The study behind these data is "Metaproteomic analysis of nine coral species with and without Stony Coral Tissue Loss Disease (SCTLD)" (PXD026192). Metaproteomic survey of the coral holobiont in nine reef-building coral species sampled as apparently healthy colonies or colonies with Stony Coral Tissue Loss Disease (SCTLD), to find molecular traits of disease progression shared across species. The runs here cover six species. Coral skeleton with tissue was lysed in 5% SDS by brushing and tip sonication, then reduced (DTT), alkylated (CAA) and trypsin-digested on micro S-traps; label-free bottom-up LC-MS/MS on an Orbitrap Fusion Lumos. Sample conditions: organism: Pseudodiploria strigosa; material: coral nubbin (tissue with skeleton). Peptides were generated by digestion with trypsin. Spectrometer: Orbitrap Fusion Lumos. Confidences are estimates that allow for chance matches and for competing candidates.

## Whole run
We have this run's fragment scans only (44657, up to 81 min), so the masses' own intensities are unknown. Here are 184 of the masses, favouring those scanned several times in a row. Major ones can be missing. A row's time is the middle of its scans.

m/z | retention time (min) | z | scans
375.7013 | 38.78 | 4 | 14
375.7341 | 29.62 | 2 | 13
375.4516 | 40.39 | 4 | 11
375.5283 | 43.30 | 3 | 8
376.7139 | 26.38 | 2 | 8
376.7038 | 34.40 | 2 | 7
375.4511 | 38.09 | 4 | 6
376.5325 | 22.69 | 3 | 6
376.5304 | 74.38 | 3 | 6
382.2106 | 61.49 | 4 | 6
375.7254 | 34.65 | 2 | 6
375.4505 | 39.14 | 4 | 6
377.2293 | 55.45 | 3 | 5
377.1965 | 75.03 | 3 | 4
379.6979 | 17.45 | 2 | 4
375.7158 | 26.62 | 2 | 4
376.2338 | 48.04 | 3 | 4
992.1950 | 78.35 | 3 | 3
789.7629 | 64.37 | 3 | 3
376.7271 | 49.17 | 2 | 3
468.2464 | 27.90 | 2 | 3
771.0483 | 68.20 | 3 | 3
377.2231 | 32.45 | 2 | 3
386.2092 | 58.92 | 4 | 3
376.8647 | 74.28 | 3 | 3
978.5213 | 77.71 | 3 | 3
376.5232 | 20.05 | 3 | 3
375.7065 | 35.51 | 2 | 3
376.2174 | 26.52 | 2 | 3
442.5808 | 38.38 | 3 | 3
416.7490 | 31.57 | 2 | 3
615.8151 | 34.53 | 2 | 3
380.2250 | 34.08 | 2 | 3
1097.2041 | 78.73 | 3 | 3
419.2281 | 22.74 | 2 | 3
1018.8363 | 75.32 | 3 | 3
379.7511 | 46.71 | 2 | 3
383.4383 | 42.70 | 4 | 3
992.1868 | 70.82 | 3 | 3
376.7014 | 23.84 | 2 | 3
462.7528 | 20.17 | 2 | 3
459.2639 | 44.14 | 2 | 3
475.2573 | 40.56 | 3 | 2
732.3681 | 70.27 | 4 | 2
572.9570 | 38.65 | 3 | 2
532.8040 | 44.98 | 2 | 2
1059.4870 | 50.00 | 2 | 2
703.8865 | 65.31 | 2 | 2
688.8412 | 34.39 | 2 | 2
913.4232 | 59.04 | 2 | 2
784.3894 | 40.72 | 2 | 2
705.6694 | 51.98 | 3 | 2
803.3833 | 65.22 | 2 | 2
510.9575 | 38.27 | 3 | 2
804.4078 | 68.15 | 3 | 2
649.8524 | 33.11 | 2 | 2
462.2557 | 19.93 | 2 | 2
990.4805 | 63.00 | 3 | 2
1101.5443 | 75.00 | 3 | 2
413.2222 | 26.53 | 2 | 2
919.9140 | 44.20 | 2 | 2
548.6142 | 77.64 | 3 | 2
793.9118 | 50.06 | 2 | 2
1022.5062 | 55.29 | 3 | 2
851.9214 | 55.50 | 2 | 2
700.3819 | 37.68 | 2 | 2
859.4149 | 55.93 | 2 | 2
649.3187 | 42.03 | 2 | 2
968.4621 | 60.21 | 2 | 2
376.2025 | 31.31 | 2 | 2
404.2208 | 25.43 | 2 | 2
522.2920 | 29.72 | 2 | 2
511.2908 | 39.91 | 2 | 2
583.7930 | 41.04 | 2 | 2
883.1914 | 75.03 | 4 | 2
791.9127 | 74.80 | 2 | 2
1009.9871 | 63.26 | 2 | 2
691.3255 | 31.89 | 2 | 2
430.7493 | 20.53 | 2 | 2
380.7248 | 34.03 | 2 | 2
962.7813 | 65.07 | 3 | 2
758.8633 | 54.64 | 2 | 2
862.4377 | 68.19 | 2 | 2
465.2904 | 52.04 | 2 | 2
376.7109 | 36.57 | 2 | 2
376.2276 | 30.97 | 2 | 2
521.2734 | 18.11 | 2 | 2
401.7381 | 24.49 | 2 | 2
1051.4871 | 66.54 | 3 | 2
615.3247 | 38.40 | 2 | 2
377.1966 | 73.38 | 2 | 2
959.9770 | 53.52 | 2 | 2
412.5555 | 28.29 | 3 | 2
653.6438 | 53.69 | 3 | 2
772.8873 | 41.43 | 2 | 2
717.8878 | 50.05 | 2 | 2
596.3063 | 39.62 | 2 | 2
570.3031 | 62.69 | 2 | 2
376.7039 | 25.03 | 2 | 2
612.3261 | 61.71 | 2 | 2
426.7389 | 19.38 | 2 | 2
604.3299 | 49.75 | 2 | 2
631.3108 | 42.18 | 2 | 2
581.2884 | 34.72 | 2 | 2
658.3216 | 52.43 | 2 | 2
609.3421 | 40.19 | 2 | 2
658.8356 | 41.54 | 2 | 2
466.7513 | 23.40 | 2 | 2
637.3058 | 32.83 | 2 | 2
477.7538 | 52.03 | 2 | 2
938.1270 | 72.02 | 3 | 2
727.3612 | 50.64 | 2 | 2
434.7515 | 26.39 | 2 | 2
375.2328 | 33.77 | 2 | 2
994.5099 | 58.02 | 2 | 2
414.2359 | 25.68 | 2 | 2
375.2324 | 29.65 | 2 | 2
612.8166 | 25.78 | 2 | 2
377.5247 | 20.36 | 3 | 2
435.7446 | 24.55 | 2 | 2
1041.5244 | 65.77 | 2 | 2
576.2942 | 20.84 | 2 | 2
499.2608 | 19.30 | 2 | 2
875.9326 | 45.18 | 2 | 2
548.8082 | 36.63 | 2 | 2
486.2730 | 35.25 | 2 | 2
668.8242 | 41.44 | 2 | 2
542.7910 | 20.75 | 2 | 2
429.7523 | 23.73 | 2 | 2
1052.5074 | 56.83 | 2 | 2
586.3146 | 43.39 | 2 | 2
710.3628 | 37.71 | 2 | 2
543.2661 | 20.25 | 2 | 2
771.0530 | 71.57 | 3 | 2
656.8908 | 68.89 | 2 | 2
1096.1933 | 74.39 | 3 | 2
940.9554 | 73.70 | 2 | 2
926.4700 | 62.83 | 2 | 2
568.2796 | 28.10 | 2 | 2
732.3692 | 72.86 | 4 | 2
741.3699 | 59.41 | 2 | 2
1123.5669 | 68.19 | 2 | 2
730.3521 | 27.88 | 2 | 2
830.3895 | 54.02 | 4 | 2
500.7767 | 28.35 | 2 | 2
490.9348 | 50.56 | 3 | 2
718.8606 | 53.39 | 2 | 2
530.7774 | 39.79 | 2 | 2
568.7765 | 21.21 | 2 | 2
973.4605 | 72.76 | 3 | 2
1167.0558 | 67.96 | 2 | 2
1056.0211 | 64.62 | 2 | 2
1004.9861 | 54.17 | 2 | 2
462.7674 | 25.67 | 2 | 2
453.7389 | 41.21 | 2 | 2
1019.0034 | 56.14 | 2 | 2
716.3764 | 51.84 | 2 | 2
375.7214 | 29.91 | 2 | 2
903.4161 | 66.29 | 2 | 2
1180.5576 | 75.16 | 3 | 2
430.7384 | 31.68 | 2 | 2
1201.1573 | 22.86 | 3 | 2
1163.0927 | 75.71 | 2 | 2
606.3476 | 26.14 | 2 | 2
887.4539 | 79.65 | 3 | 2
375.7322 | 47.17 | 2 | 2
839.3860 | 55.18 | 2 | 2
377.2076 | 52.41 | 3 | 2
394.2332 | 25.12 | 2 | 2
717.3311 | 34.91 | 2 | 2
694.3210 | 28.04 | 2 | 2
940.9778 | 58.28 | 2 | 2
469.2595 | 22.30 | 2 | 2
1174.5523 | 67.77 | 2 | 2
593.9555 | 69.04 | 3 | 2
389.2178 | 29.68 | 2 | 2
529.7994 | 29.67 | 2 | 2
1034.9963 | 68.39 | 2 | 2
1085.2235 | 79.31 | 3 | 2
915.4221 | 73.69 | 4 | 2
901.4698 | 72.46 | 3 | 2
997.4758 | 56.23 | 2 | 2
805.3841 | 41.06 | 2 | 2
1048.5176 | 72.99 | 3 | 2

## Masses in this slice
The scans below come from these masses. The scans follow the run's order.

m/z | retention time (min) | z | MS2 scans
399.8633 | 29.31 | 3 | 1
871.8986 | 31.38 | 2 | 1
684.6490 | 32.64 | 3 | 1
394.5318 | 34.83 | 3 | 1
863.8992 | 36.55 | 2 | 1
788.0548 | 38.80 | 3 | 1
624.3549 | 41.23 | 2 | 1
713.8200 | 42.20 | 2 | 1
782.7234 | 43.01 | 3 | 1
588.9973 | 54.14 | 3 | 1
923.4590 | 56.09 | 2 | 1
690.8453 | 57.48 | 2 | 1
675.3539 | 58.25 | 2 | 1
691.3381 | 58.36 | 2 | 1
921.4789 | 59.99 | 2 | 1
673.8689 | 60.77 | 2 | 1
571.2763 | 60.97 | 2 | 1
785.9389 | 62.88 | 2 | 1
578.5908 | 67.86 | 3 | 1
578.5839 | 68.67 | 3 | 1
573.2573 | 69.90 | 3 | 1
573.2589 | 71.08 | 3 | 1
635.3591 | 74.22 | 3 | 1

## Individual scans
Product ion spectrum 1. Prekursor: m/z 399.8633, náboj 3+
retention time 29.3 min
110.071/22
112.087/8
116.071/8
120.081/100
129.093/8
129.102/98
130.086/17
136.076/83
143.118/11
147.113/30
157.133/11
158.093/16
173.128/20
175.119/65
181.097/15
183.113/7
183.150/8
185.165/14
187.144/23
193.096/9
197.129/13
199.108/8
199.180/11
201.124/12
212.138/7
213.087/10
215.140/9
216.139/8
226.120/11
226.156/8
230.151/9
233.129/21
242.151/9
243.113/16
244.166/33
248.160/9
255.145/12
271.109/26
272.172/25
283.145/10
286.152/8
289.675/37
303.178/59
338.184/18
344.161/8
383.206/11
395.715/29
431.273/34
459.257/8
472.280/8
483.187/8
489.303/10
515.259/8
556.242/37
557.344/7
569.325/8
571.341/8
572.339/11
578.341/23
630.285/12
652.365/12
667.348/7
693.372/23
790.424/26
Fragment matches: 175.12 [y1], 303.18 [y2], 431.27 [y3], 216.14 [y3^2], 578.34 [y4], 289.68 [y4^2], 693.37 [y5], 790.42 [y6], 395.72 [y6^2], 158.09 [y1-NH3], 286.15 [y2-NH3], 338.18 [y5-H2O^2], 181.10 [b2-CH4SO], 344.16 [b3-CH4SO], 556.24 [b5-CH4SO], 213.09 [int(PD)], 112.09 [imm(R-NH3)], 120.08 [imm(F)], 136.08 [imm(Y)]
Top hit: M(ox)PYPDFKQR
Posterior probability: 99%

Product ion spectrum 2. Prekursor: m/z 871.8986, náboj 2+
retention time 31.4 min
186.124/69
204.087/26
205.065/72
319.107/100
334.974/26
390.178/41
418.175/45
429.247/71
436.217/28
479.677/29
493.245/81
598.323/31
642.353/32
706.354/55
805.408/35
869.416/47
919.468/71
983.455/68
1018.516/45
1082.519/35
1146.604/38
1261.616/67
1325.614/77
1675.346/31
Fragment matches: 436.22 [y4], 493.25 [y5], 706.35 [y7], 869.42 [y8], 983.46 [y9], 1082.52 [y10], 1325.61 [y12], 205.07 [b2], 319.11 [b3], 418.18 [b4], 429.25 [y5-CH4SO], 642.35 [y7-CH4SO], 919.47 [y9-CH4SO], 1261.62 [y12-CH4SO], 390.18 [a4]
Top hit: GM(ox)NVDQVNYNVGAM(ox)AK
Posterior probability: 99%

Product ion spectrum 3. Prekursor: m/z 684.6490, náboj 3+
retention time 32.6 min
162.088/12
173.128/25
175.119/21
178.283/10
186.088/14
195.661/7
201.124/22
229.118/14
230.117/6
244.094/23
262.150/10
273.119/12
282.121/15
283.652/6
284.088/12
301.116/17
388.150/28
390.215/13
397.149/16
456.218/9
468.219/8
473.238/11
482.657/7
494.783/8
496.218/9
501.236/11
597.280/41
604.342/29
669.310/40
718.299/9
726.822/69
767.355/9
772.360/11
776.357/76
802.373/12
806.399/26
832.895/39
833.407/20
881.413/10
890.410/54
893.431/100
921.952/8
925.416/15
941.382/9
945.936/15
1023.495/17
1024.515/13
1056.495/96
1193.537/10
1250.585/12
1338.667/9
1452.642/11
Fragment matches: 175.12 [y1], 262.15 [y2], 390.22 [y3], 604.34 [y5], 806.40 [y7], 893.43 [y8], 1056.50 [y9], 1193.54 [y10], 597.28 [y10^2], 1250.59 [y11], 669.31 [y12^2], 1452.64 [y13], 726.82 [y13^2], 776.36 [y14^2], 832.90 [y15^2], 890.41 [y16^2], 273.12 [b3], 388.15 [b4], 501.24 [b5], 718.30 [y13-NH3^2], 767.36 [y14-H2O^2], 881.41 [y16-H2O^2], 945.94 [y17-NH3^2], 473.24 [a5], 186.09 [int(GQ)], 201.12 [int(DL-CO)], 229.12 [int(DL)], 244.09 [int(QD)], 282.12 [int(SGH)], 301.12 [int(GQD)], 397.15 [int(DSGH)]
Top hit: SGQDLVDSGHYSSDTIQSR
Posterior probability: 99%

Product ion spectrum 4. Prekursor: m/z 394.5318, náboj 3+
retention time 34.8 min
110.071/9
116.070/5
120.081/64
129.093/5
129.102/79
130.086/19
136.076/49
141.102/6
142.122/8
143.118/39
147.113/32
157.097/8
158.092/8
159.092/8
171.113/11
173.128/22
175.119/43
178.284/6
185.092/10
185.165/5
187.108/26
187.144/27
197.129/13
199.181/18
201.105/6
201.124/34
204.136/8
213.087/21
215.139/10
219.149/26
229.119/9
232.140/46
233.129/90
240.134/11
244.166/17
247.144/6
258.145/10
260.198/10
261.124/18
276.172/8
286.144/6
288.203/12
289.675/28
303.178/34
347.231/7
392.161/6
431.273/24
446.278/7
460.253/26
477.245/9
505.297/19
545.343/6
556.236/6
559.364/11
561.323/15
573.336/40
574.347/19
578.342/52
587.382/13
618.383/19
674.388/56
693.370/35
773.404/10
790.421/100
Compared with scan 1, this peptide measures about 15.99 Da lighter. The peaks in common include scan 1's y1, y2, y3, y4, y4^2, y5 and y6.
Fragment matches: 175.12 [y1], 303.18 [y2], 431.27 [y3], 578.34 [y4], 289.68 [y4^2], 693.37 [y5], 790.42 [y6], 477.25 [y7^2], 392.16 [b3], 158.09 [y1-NH3], 201.11 [a2], 120.08 [imm(F)], 136.08 [imm(Y)]
Top hit: MPYPDFKQR
Posterior probability: 99%

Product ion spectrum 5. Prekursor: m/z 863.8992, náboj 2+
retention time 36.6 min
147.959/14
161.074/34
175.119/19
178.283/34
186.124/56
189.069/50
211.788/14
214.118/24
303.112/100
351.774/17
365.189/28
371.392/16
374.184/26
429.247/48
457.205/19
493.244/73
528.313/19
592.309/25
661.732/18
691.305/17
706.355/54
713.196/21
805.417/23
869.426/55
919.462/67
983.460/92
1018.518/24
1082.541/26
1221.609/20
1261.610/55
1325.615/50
Against scan 2, the neutral mass is about 16.00 Da lighter. Shared peaks include scan 2's y5, y7, y8, y9 and y12. Moved by the same mass: that scan's b2 to 189.07, b3 to 303.11.
Fragment matches: 365.19 [y3], 493.24 [y5], 592.31 [y6], 706.36 [y7], 869.43 [y8], 983.46 [y9], 1325.62 [y12], 189.07 [b2], 303.11 [b3], 429.25 [y5-CH4SO], 528.31 [y6-CH4SO], 805.42 [y8-CH4SO], 919.46 [y9-CH4SO], 1261.61 [y12-CH4SO], 161.07 [a2], 186.12 [int(NV-CO)], 214.12 [int(NV)], 457.21 [int(NVDQ)]
Top hit: GMNVDQVNYNVGAM(ox)AK
Posterior probability: 99%

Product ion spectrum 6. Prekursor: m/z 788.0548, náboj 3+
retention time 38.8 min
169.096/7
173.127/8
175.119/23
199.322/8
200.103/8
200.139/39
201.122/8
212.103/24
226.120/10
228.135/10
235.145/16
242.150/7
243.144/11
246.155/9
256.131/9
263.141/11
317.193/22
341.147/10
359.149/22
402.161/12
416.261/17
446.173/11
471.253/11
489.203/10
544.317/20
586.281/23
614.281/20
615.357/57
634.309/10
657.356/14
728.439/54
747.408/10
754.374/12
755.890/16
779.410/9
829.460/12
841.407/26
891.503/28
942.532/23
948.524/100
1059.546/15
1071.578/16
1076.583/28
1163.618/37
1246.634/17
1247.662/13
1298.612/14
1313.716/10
Fragment matches: 175.12 [y1], 246.16 [y2], 317.19 [y3], 416.26 [y4], 544.32 [y5], 615.36 [y6], 728.44 [y7], 891.50 [y8], 948.52 [y9], 1076.58 [y10], 1163.62 [y11], 228.14 [b2], 471.25 [b4], 586.28 [b5], 754.37 [b7], 841.41 [b8], 1059.55 [y10-NH3], 200.14 [a2], 169.10 [int(PA)], 200.10 [int(AQ)], 212.10 [int(PN)], 242.15 [int(VAA)], 446.17 [int(SPNM(ox))]
Top hit: NIKDDPASPNM(ox)SQGYLAQVAAR
Posterior probability: 55%
Alternative assignments: NIKDDPASP(ox)NMSQGYLAQVAAR (45%)

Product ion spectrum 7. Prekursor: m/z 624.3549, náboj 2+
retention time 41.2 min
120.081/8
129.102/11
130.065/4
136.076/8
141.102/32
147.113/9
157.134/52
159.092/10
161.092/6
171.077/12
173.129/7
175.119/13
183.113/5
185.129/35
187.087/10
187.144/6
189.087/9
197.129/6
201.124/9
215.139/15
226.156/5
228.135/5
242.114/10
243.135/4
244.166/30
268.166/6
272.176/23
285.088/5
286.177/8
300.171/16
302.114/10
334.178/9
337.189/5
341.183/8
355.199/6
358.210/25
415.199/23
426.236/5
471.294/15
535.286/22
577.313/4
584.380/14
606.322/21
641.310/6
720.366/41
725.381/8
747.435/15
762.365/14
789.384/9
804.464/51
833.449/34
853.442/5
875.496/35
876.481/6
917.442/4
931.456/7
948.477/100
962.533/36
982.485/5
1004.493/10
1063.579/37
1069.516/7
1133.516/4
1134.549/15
Fragment matches: nothing assigned
Top hit: none found
A peptide near this m/z would explain some peaks: LWDLNAGTTTR/2 at m/z 624.32, with 175.12 [y1], 300.17 [b2], 415.20 [b3], 535.29 [y5], 606.32 [y6], 720.37 [y7], 833.45 [y8], 948.48 [y9], 1134.55 [y10]

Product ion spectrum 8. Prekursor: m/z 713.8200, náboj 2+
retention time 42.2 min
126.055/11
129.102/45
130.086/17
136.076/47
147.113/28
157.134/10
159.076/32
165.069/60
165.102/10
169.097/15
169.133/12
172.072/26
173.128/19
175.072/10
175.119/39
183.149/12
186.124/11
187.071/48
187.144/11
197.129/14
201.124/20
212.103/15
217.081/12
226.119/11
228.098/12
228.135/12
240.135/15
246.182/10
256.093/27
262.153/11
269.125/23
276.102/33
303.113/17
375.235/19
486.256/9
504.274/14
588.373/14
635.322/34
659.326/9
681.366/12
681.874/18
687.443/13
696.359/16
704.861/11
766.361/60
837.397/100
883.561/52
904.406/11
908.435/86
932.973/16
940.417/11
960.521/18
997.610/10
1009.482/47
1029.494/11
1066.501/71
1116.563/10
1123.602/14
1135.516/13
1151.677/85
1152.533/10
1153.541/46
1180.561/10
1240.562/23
Fragment matches: 175.12 [y1], 262.15 [y2], 375.24 [y3], 504.27 [y4], 635.32 [y5], 766.36 [y6], 837.40 [y7], 908.44 [y8], 1009.48 [y9], 1066.50 [y10], 1153.54 [y11], 1240.56 [y12], 187.07 [b2], 1135.52 [y11-H2O], 256.09 [b3-H2O], 159.08 [a2], 173.13 [int(LS-CO)], 175.07 [int(SS)], 201.12 [int(LS)]
Top hit: DASSGTAAMMELSR
Posterior probability: 99%

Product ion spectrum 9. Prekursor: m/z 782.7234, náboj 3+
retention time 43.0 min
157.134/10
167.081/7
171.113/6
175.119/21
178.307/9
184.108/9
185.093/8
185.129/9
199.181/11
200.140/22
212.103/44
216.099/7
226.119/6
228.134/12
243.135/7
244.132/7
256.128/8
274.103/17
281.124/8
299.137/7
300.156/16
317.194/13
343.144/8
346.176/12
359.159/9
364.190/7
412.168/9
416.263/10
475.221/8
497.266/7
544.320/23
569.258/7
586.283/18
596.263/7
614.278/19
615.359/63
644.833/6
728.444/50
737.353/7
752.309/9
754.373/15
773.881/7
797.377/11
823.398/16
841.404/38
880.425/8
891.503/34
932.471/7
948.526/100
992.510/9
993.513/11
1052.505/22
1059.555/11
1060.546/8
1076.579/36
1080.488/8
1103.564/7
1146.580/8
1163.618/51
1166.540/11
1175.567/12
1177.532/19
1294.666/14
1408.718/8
Fragment matches: 175.12 [y1], 317.19 [y3], 416.26 [y4], 544.32 [y5], 615.36 [y6], 728.44 [y7], 891.50 [y8], 948.53 [y9], 1076.58 [y10], 1163.62 [y11], 1294.67 [y12], 1408.72 [y13], 228.13 [b2], 586.28 [b5], 754.37 [b7], 841.40 [b8], 1052.51 [b10], 1059.56 [y10-NH3], 1146.58 [y11-NH3], 569.26 [b5-NH3], 737.35 [b7-NH3], 823.40 [b8-H2O], 200.14 [a2], 157.13 [int(LA-CO)], 167.08 [int(SP-H2O)], 171.11 [int(VA)], 184.11 [int(PN-CO)], 185.09 [int(SP)], 185.13 [int(LA)], 212.10 [int(PN)], 216.10 [int(SQ)], 244.13 [int(KD)], 256.13 [int(PAS)], 281.12 [int(SPN-H2O)], 299.14 [int(SPN)], 343.14 [int(PNM)], 359.16 [int(KDD)]
Top hit: NIKDDPASPNMSQGYLAQVAAR
Posterior probability: 99%

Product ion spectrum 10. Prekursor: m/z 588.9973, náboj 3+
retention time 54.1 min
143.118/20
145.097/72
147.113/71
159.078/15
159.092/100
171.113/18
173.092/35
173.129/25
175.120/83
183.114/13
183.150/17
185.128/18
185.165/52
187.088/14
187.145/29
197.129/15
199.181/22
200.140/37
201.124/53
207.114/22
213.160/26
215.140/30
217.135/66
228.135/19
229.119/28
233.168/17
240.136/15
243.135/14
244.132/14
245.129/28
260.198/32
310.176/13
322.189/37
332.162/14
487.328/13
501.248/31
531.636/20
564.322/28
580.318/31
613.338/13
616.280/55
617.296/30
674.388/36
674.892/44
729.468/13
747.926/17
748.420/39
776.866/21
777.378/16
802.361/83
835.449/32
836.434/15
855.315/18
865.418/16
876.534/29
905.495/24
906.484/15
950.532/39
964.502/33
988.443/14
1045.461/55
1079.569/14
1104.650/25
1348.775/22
Fragment matches: 147.11 [y1], 260.20 [y2], 187.15 [y3^2], 487.33 [y4], 729.47 [y6], 876.53 [y7], 1104.65 [y9], 674.39 [y12^2], 747.93 [y13^2], 173.09 [b2], 145.10 [a2], 674.89 [y12^2+i]
Top hit: TAPFSGVEVFNKNLLK as its M+1 isotope
Posterior probability: 99%

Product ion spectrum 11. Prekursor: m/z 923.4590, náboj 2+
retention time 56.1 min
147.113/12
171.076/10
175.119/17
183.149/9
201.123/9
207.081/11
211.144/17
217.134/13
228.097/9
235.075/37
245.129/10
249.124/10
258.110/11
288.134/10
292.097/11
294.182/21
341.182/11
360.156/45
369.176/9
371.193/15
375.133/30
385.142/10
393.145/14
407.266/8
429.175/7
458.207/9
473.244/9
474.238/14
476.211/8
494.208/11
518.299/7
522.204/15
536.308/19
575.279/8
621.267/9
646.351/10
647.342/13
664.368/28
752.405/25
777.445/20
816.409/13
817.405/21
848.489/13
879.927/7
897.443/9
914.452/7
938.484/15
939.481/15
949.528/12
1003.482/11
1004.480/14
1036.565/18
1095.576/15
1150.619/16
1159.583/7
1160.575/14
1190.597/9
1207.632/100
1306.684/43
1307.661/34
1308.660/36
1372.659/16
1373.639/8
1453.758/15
Fragment matches: 147.11 [y1], 294.18 [y2], 407.27 [y3], 536.31 [y4], 664.37 [y5], 777.45 [y6], 848.49 [y7], 949.53 [y8], 1036.57 [y9], 1150.62 [y10], 1207.63 [y11], 1306.68 [y12], 1453.76 [y13], 235.08 [b2], 292.10 [b3], 393.15 [b4], 518.30 [y4-H2O], 646.35 [y5-H2O], 647.34 [y5-NH3], 1190.60 [y11-NH3], 171.08 [b2-CH4SO], 228.10 [b3-CH4SO], 375.13 [b4-H2O], 476.21 [b5-CH4SO], 522.20 [b5-H2O], 575.28 [b6-CH4SO], 621.27 [b6-H2O], 207.08 [a2], 914.45 [parent-H2O^2], 249.12 [int(TF)], 258.11 [int(QE)], 371.19 [int(IQE)]
Top hit: M(ox)SGTFVGNSTAIQELFK
Posterior probability: 99%

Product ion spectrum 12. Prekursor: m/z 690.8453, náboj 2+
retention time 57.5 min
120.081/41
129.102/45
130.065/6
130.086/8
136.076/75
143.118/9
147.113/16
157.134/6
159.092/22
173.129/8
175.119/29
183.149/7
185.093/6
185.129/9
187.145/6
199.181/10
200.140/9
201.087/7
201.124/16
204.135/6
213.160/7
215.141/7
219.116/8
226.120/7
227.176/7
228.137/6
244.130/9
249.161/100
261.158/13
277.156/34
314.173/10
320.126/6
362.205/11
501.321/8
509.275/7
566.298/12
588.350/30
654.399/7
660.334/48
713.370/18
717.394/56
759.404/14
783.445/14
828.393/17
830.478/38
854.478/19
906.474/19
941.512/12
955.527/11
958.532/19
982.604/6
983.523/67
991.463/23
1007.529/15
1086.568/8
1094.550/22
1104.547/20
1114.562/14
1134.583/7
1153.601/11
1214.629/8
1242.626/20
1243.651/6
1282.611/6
Fragment matches: 147.11 [y1], 261.16 [y2], 362.21 [y3], 509.28 [y4], 566.30 [y5], 713.37 [y6], 828.39 [y7], 991.46 [y8], 1104.55 [y9], 277.16 [b2], 129.10 [y1-H2O], 130.09 [y1-NH3], 244.13 [y2-NH3], 249.16 [a2], 320.13 [int(DFG)], 120.08 [imm(F)], 136.08 [imm(Y)]
Top hit: YILYDFGFTNK
Posterior probability: 99%
Likely also present: LAARLEEAEMQIESLNVR/3 at m/z 691.37, with 175.12 [y1], 185.13 [b2], 501.32 [y4], 588.35 [y5], 654.40 [b6], 717.39 [y6], 783.45 [b7], 830.48 [y7], 854.48 [b8], 958.53 [y8], 983.52 [b9], 1114.56 [b10], 1242.63 [b11]

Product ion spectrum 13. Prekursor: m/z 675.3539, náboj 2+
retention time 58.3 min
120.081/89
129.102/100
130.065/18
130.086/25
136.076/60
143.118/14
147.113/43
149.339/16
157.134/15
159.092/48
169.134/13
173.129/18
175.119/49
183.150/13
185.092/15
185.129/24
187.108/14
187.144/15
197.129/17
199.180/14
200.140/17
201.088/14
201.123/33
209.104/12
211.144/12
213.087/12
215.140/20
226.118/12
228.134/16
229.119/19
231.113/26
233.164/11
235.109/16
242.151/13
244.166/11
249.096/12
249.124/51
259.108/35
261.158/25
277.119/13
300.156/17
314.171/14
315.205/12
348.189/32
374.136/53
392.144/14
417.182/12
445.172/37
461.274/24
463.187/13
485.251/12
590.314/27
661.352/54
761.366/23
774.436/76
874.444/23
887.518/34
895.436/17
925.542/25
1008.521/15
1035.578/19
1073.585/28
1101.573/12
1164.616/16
Fragment matches: 147.11 [y1], 261.16 [y2], 348.19 [y3], 461.27 [y4], 590.31 [y5], 661.35 [y6], 774.44 [y7], 887.52 [y8], 1073.59 [y10], 277.12 [b2], 392.14 [b3], 463.19 [b4], 129.10 [y1-H2O], 130.09 [y1-NH3], 259.11 [b2-H2O], 374.14 [b3-H2O], 445.17 [b4-H2O], 249.12 [a2], 157.13 [int(AL-CO)], 173.13 [int(LS-CO)], 185.13 [int(AL)], 201.09 [int(AE)], 201.12 [int(LS)], 300.16 [int(DAL)], 314.17 [int(LAE)], 120.08 [imm(F)]
Top hit: EFDALLAELSNK
Posterior probability: 99%

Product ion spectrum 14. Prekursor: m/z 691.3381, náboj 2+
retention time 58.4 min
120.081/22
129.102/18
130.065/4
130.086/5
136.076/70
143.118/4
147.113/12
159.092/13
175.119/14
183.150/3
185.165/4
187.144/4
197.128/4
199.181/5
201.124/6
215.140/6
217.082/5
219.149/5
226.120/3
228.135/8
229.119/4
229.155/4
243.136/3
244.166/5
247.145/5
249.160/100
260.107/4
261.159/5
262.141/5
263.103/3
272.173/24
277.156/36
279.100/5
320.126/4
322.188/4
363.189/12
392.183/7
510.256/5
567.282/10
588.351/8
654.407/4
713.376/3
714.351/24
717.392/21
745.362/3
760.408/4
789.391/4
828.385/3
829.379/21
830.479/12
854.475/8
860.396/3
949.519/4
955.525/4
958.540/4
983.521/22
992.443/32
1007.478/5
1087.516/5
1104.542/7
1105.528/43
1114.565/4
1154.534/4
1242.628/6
Relative to scan 12, the neutral mass is about 0.99 Da heavier. Shared peaks include that scan's b2 and y1. Moved by the same mass: that scan's y2 to 262.14, y3 to 363.19, y4 to 510.26, y5 to 567.28, y6 to 714.35.
Fragment matches: 147.11 [y1], 262.14 [y2], 363.19 [y3], 510.26 [y4], 567.28 [y5], 714.35 [y6], 829.38 [y7], 992.44 [y8], 1105.53 [y9], 277.16 [b2], 129.10 [y1-H2O], 130.09 [y1-NH3], 1087.52 [y9-H2O], 249.16 [a2], 217.08 [int(TN(deam))], 263.10 [int(DF)], 279.10 [int(YD)], 320.13 [int(DFG)], 392.18 [int(LYD)], 120.08 [imm(F)], 136.08 [imm(Y)]
Top hit: YILYDFGFTN(deam)K
Posterior probability: 98%

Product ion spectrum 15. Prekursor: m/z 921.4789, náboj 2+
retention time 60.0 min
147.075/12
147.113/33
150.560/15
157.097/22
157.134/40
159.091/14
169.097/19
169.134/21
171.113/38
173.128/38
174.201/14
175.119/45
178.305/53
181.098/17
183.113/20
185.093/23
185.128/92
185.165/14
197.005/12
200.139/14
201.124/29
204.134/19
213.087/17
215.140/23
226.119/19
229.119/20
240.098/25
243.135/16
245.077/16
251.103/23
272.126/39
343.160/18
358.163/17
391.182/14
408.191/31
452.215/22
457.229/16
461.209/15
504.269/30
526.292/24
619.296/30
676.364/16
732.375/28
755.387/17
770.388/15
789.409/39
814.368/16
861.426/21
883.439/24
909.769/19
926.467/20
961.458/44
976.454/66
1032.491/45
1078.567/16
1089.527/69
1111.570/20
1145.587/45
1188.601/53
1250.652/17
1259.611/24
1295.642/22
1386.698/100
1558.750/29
Fragment matches: 147.11 [y1], 391.18 [y3], 504.27 [y4], 619.30 [y5], 732.38 [y6], 861.43 [y7], 976.45 [y8], 1089.53 [y9], 1188.60 [y10], 1386.70 [y12], 1558.75 [y14], 185.13 [b2], 157.13 [a2], 272.13 [int(VGD)], 343.16 [int(AVGD)], 358.16 [int(LDE)], 457.23 [int(VLDE)], 526.29 [int(PTVLD)]
Top hit: LAVGDPTVLDELDLDEK
Posterior probability: 99%

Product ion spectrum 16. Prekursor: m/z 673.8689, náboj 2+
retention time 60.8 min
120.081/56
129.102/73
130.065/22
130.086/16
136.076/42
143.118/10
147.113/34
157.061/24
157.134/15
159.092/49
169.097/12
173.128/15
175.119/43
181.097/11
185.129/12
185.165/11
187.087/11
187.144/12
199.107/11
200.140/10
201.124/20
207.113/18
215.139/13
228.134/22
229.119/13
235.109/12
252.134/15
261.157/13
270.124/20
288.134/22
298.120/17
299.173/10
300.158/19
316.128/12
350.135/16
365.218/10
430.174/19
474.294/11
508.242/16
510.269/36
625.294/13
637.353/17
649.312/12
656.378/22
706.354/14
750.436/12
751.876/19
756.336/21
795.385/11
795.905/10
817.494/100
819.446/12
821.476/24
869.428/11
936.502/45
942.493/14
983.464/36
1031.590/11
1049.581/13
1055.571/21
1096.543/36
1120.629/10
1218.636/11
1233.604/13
Fragment matches: 147.11 [y1], 474.29 [y4], 637.35 [y5], 750.44 [y6], 821.48 [y7], 936.50 [y8], 1049.58 [y9], 1120.63 [y10], 129.10 [y1-H2O], 130.09 [y1-NH3], 1031.59 [y9-H2O], 508.24 [b5-H2O], 199.11 [a2], 136.08 [imm(Y)]
Top hit: EPALDALYDVIK
Posterior probability: 99%

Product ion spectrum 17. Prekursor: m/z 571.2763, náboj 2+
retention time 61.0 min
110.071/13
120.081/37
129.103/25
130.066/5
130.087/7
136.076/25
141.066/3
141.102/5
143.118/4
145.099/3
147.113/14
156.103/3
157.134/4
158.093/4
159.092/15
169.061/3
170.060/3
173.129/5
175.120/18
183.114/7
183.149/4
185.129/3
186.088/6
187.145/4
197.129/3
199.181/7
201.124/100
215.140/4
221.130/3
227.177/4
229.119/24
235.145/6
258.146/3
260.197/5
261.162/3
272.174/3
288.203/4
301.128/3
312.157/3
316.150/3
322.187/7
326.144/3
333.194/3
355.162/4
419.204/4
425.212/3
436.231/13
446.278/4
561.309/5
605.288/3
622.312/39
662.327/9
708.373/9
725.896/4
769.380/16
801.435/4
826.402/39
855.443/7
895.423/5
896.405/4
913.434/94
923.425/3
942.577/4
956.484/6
Fragment matches: 175.12 [y1], 322.19 [y2], 436.23 [y3], 622.31 [y4], 769.38 [y5], 826.40 [y6], 913.43 [y7], 229.12 [b2], 316.15 [b3], 158.09 [y1-NH3], 419.20 [y3-NH3], 605.29 [y4-NH3], 895.42 [y7-H2O], 896.41 [y7-NH3], 355.16 [b4-H2O], 201.12 [a2], 258.15 [int(LSG)], 301.13 [int(WN)], 120.08 [imm(F)], 159.09 [imm(W)]
Top hit: DLSGFWNFR
Posterior probability: 99%

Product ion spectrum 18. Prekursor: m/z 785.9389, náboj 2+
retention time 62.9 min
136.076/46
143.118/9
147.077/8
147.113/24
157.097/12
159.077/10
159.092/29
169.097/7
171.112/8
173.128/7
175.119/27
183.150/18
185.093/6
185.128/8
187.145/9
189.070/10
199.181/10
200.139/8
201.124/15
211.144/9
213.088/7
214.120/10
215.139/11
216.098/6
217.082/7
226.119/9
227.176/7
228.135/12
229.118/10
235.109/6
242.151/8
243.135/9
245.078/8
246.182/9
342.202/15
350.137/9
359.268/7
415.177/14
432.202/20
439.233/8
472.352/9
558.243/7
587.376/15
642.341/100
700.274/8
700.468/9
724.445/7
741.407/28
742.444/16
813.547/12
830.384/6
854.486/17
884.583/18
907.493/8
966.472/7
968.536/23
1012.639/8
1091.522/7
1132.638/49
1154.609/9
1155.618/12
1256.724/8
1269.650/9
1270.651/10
Fragment matches: 147.11 [y1], 246.18 [y2], 359.27 [y3], 472.35 [y4], 587.38 [y5], 700.47 [y6], 813.55 [y7], 884.58 [y8], 1012.64 [y9], 1256.72 [y11], 157.10 [b2], 214.12 [b3]
Top hit: GVGTDEQALIDIIVK
Posterior probability: 99%

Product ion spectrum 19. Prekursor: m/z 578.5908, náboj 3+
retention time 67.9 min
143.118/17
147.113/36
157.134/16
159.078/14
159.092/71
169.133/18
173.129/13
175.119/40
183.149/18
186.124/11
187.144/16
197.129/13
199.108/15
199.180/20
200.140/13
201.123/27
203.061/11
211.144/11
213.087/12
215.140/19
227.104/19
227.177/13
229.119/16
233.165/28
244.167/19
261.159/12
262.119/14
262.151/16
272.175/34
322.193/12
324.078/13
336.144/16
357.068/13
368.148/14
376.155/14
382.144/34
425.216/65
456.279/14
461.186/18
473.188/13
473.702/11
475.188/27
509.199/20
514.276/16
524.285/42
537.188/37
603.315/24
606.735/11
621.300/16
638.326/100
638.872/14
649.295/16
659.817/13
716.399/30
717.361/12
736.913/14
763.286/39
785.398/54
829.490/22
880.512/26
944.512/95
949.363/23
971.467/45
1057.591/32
Fragment matches: 175.12 [y1], 262.15 [y2], 425.22 [y3], 524.29 [y4], 638.33 [y5], 785.40 [y6], 971.47 [y7], 537.19 [b4], 763.29 [b6], 382.14 [b6^2], 949.36 [b7], 475.19 [b7^2], 621.30 [y5-NH3], 473.19 [b4-CH4SO], 159.09 [imm(W)]
Top hit: M(ox)DHHPEWFNVYSR
Posterior probability: 95%

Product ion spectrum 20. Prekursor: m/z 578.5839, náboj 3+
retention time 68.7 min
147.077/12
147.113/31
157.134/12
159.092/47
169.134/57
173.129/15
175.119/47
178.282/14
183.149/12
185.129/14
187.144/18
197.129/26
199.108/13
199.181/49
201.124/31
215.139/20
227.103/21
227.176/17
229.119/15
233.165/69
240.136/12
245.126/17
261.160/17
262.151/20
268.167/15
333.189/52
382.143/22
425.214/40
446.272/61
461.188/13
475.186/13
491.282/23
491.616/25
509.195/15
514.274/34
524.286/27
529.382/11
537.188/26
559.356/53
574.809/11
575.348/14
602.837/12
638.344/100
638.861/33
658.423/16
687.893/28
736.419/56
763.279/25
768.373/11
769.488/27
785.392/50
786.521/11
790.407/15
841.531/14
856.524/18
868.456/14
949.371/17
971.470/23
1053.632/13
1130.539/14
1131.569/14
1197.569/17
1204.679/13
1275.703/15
The same precursor as scan 19. Shared peaks include scan 19's b7, b7^2, y1, y2, y3, y4, y6 and y7.
Fragment matches: 175.12 [y1], 262.15 [y2], 425.21 [y3], 524.29 [y4], 785.39 [y6], 971.47 [y7], 1197.57 [y9], 537.19 [b4], 763.28 [b6], 382.14 [b6^2], 949.37 [b7], 475.19 [b7^2], 245.13 [y2-NH3], 768.37 [y6-NH3], 509.20 [a4], 159.09 [imm(W)]
Top hit: M(ox)DHHPEWFNVYSR
Posterior probability: 85%

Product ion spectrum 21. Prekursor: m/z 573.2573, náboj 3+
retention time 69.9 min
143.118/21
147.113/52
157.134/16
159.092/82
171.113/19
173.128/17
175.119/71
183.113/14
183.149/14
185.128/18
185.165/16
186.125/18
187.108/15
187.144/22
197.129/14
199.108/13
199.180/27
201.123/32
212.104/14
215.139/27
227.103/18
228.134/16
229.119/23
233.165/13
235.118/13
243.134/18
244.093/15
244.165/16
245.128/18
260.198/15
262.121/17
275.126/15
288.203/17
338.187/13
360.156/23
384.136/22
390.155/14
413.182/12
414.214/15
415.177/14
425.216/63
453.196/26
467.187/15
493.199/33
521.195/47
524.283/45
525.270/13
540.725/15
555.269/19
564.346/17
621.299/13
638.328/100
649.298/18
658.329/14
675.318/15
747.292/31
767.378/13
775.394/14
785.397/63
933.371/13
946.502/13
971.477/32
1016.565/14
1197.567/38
Compared with scan 20, this peptide measures about 15.98 Da lighter. Shared peaks include that scan's y1, y3, y4, y6, y7 and y9. Shifted by that mass, divided by the ion's charge: that scan's b4 to 521.20, b6 to 747.29, b7 to 933.37, b7^2 to 467.19.
Fragment matches: 175.12 [y1], 425.22 [y3], 524.28 [y4], 638.33 [y5], 785.40 [y6], 971.48 [y7], 1197.57 [y9], 384.14 [b3], 521.20 [b4], 747.29 [b6], 933.37 [b7], 467.19 [b7^2], 540.73 [b8^2], 245.13 [y2-NH3], 621.30 [y5-NH3], 767.38 [y6-H2O], 493.20 [a4], 199.11 [int(PE-CO)], 227.10 [int(PE)], 235.12 [int(HP)], 262.12 [int(FN)], 275.13 [int(HH)], 390.16 [int(DHH)], 413.18 [int(PEW)], 159.09 [imm(W)]
Top hit: MDHHPEWFNVYSR
Posterior probability: 99%

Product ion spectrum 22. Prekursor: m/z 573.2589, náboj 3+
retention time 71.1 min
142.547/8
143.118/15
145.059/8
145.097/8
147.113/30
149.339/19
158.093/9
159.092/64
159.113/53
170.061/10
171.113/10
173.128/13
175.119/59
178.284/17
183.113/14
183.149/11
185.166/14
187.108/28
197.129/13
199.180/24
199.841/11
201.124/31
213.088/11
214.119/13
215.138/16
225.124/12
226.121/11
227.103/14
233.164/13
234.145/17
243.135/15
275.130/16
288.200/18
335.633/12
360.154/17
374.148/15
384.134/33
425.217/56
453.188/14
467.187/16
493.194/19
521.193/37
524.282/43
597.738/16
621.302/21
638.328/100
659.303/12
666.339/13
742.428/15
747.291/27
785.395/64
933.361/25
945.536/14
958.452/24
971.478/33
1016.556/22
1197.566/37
The same precursor as scan 21. The peaks in common include scan 21's b7^2, y1, y3, y4, y5, y6, y7 and y9.
Fragment matches: 175.12 [y1], 425.22 [y3], 524.28 [y4], 638.33 [y5], 785.40 [y6], 971.48 [y7], 1197.57 [y9], 384.13 [b3], 521.19 [b4], 747.29 [b6], 374.15 [b6^2], 933.36 [b7], 467.19 [b7^2], 597.74 [b9^2], 158.09 [y1-NH3], 621.30 [y5-NH3], 659.30 [y10-NH3^2], 214.12 [int(NV)], 227.10 [int(PE)], 159.09 [imm(W)]
Top hit: MDHHPEWFNVYSR
Posterior probability: 99%

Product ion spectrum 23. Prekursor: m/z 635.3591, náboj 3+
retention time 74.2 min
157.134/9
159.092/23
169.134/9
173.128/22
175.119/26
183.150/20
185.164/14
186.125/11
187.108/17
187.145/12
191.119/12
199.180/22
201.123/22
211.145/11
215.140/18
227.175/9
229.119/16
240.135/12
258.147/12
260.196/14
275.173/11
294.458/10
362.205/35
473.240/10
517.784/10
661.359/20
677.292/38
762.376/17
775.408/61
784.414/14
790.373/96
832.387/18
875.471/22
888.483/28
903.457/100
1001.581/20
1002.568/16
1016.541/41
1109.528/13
Fragment matches: nothing assigned
Top hit: no confident match

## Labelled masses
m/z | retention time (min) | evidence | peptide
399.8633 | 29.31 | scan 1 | M(ox)PYPDFKQR
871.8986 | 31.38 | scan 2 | GM(ox)NVDQVNYNVGAM(ox)AK
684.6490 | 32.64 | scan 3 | SGQDLVDSGHYSSDTIQSR
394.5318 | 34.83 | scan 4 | MPYPDFKQR
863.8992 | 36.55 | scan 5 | GMNVDQVNYNVGAM(ox)AK
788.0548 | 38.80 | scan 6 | NIKDDPASPNM(ox)SQGYLAQVAAR (site uncertain)
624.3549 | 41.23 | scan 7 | no label
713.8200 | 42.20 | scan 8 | DASSGTAAMMELSR
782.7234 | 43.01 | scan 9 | NIKDDPASPNMSQGYLAQVAAR
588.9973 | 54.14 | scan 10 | TAPFSGVEVFNKNLLK as its M+1 isotope
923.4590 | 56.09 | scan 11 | M(ox)SGTFVGNSTAIQELFK
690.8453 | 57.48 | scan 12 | YILYDFGFTNK
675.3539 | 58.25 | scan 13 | EFDALLAELSNK
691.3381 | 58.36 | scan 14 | YILYDFGFTN(deam)K
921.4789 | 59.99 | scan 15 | LAVGDPTVLDELDLDEK
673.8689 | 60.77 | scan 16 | EPALDALYDVIK
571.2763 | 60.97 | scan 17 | DLSGFWNFR
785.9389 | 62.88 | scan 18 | GVGTDEQALIDIIVK
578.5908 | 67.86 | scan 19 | M(ox)DHHPEWFNVYSR
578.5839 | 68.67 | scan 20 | M(ox)DHHPEWFNVYSR
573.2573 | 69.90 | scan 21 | MDHHPEWFNVYSR
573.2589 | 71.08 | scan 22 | MDHHPEWFNVYSR
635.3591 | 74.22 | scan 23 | no label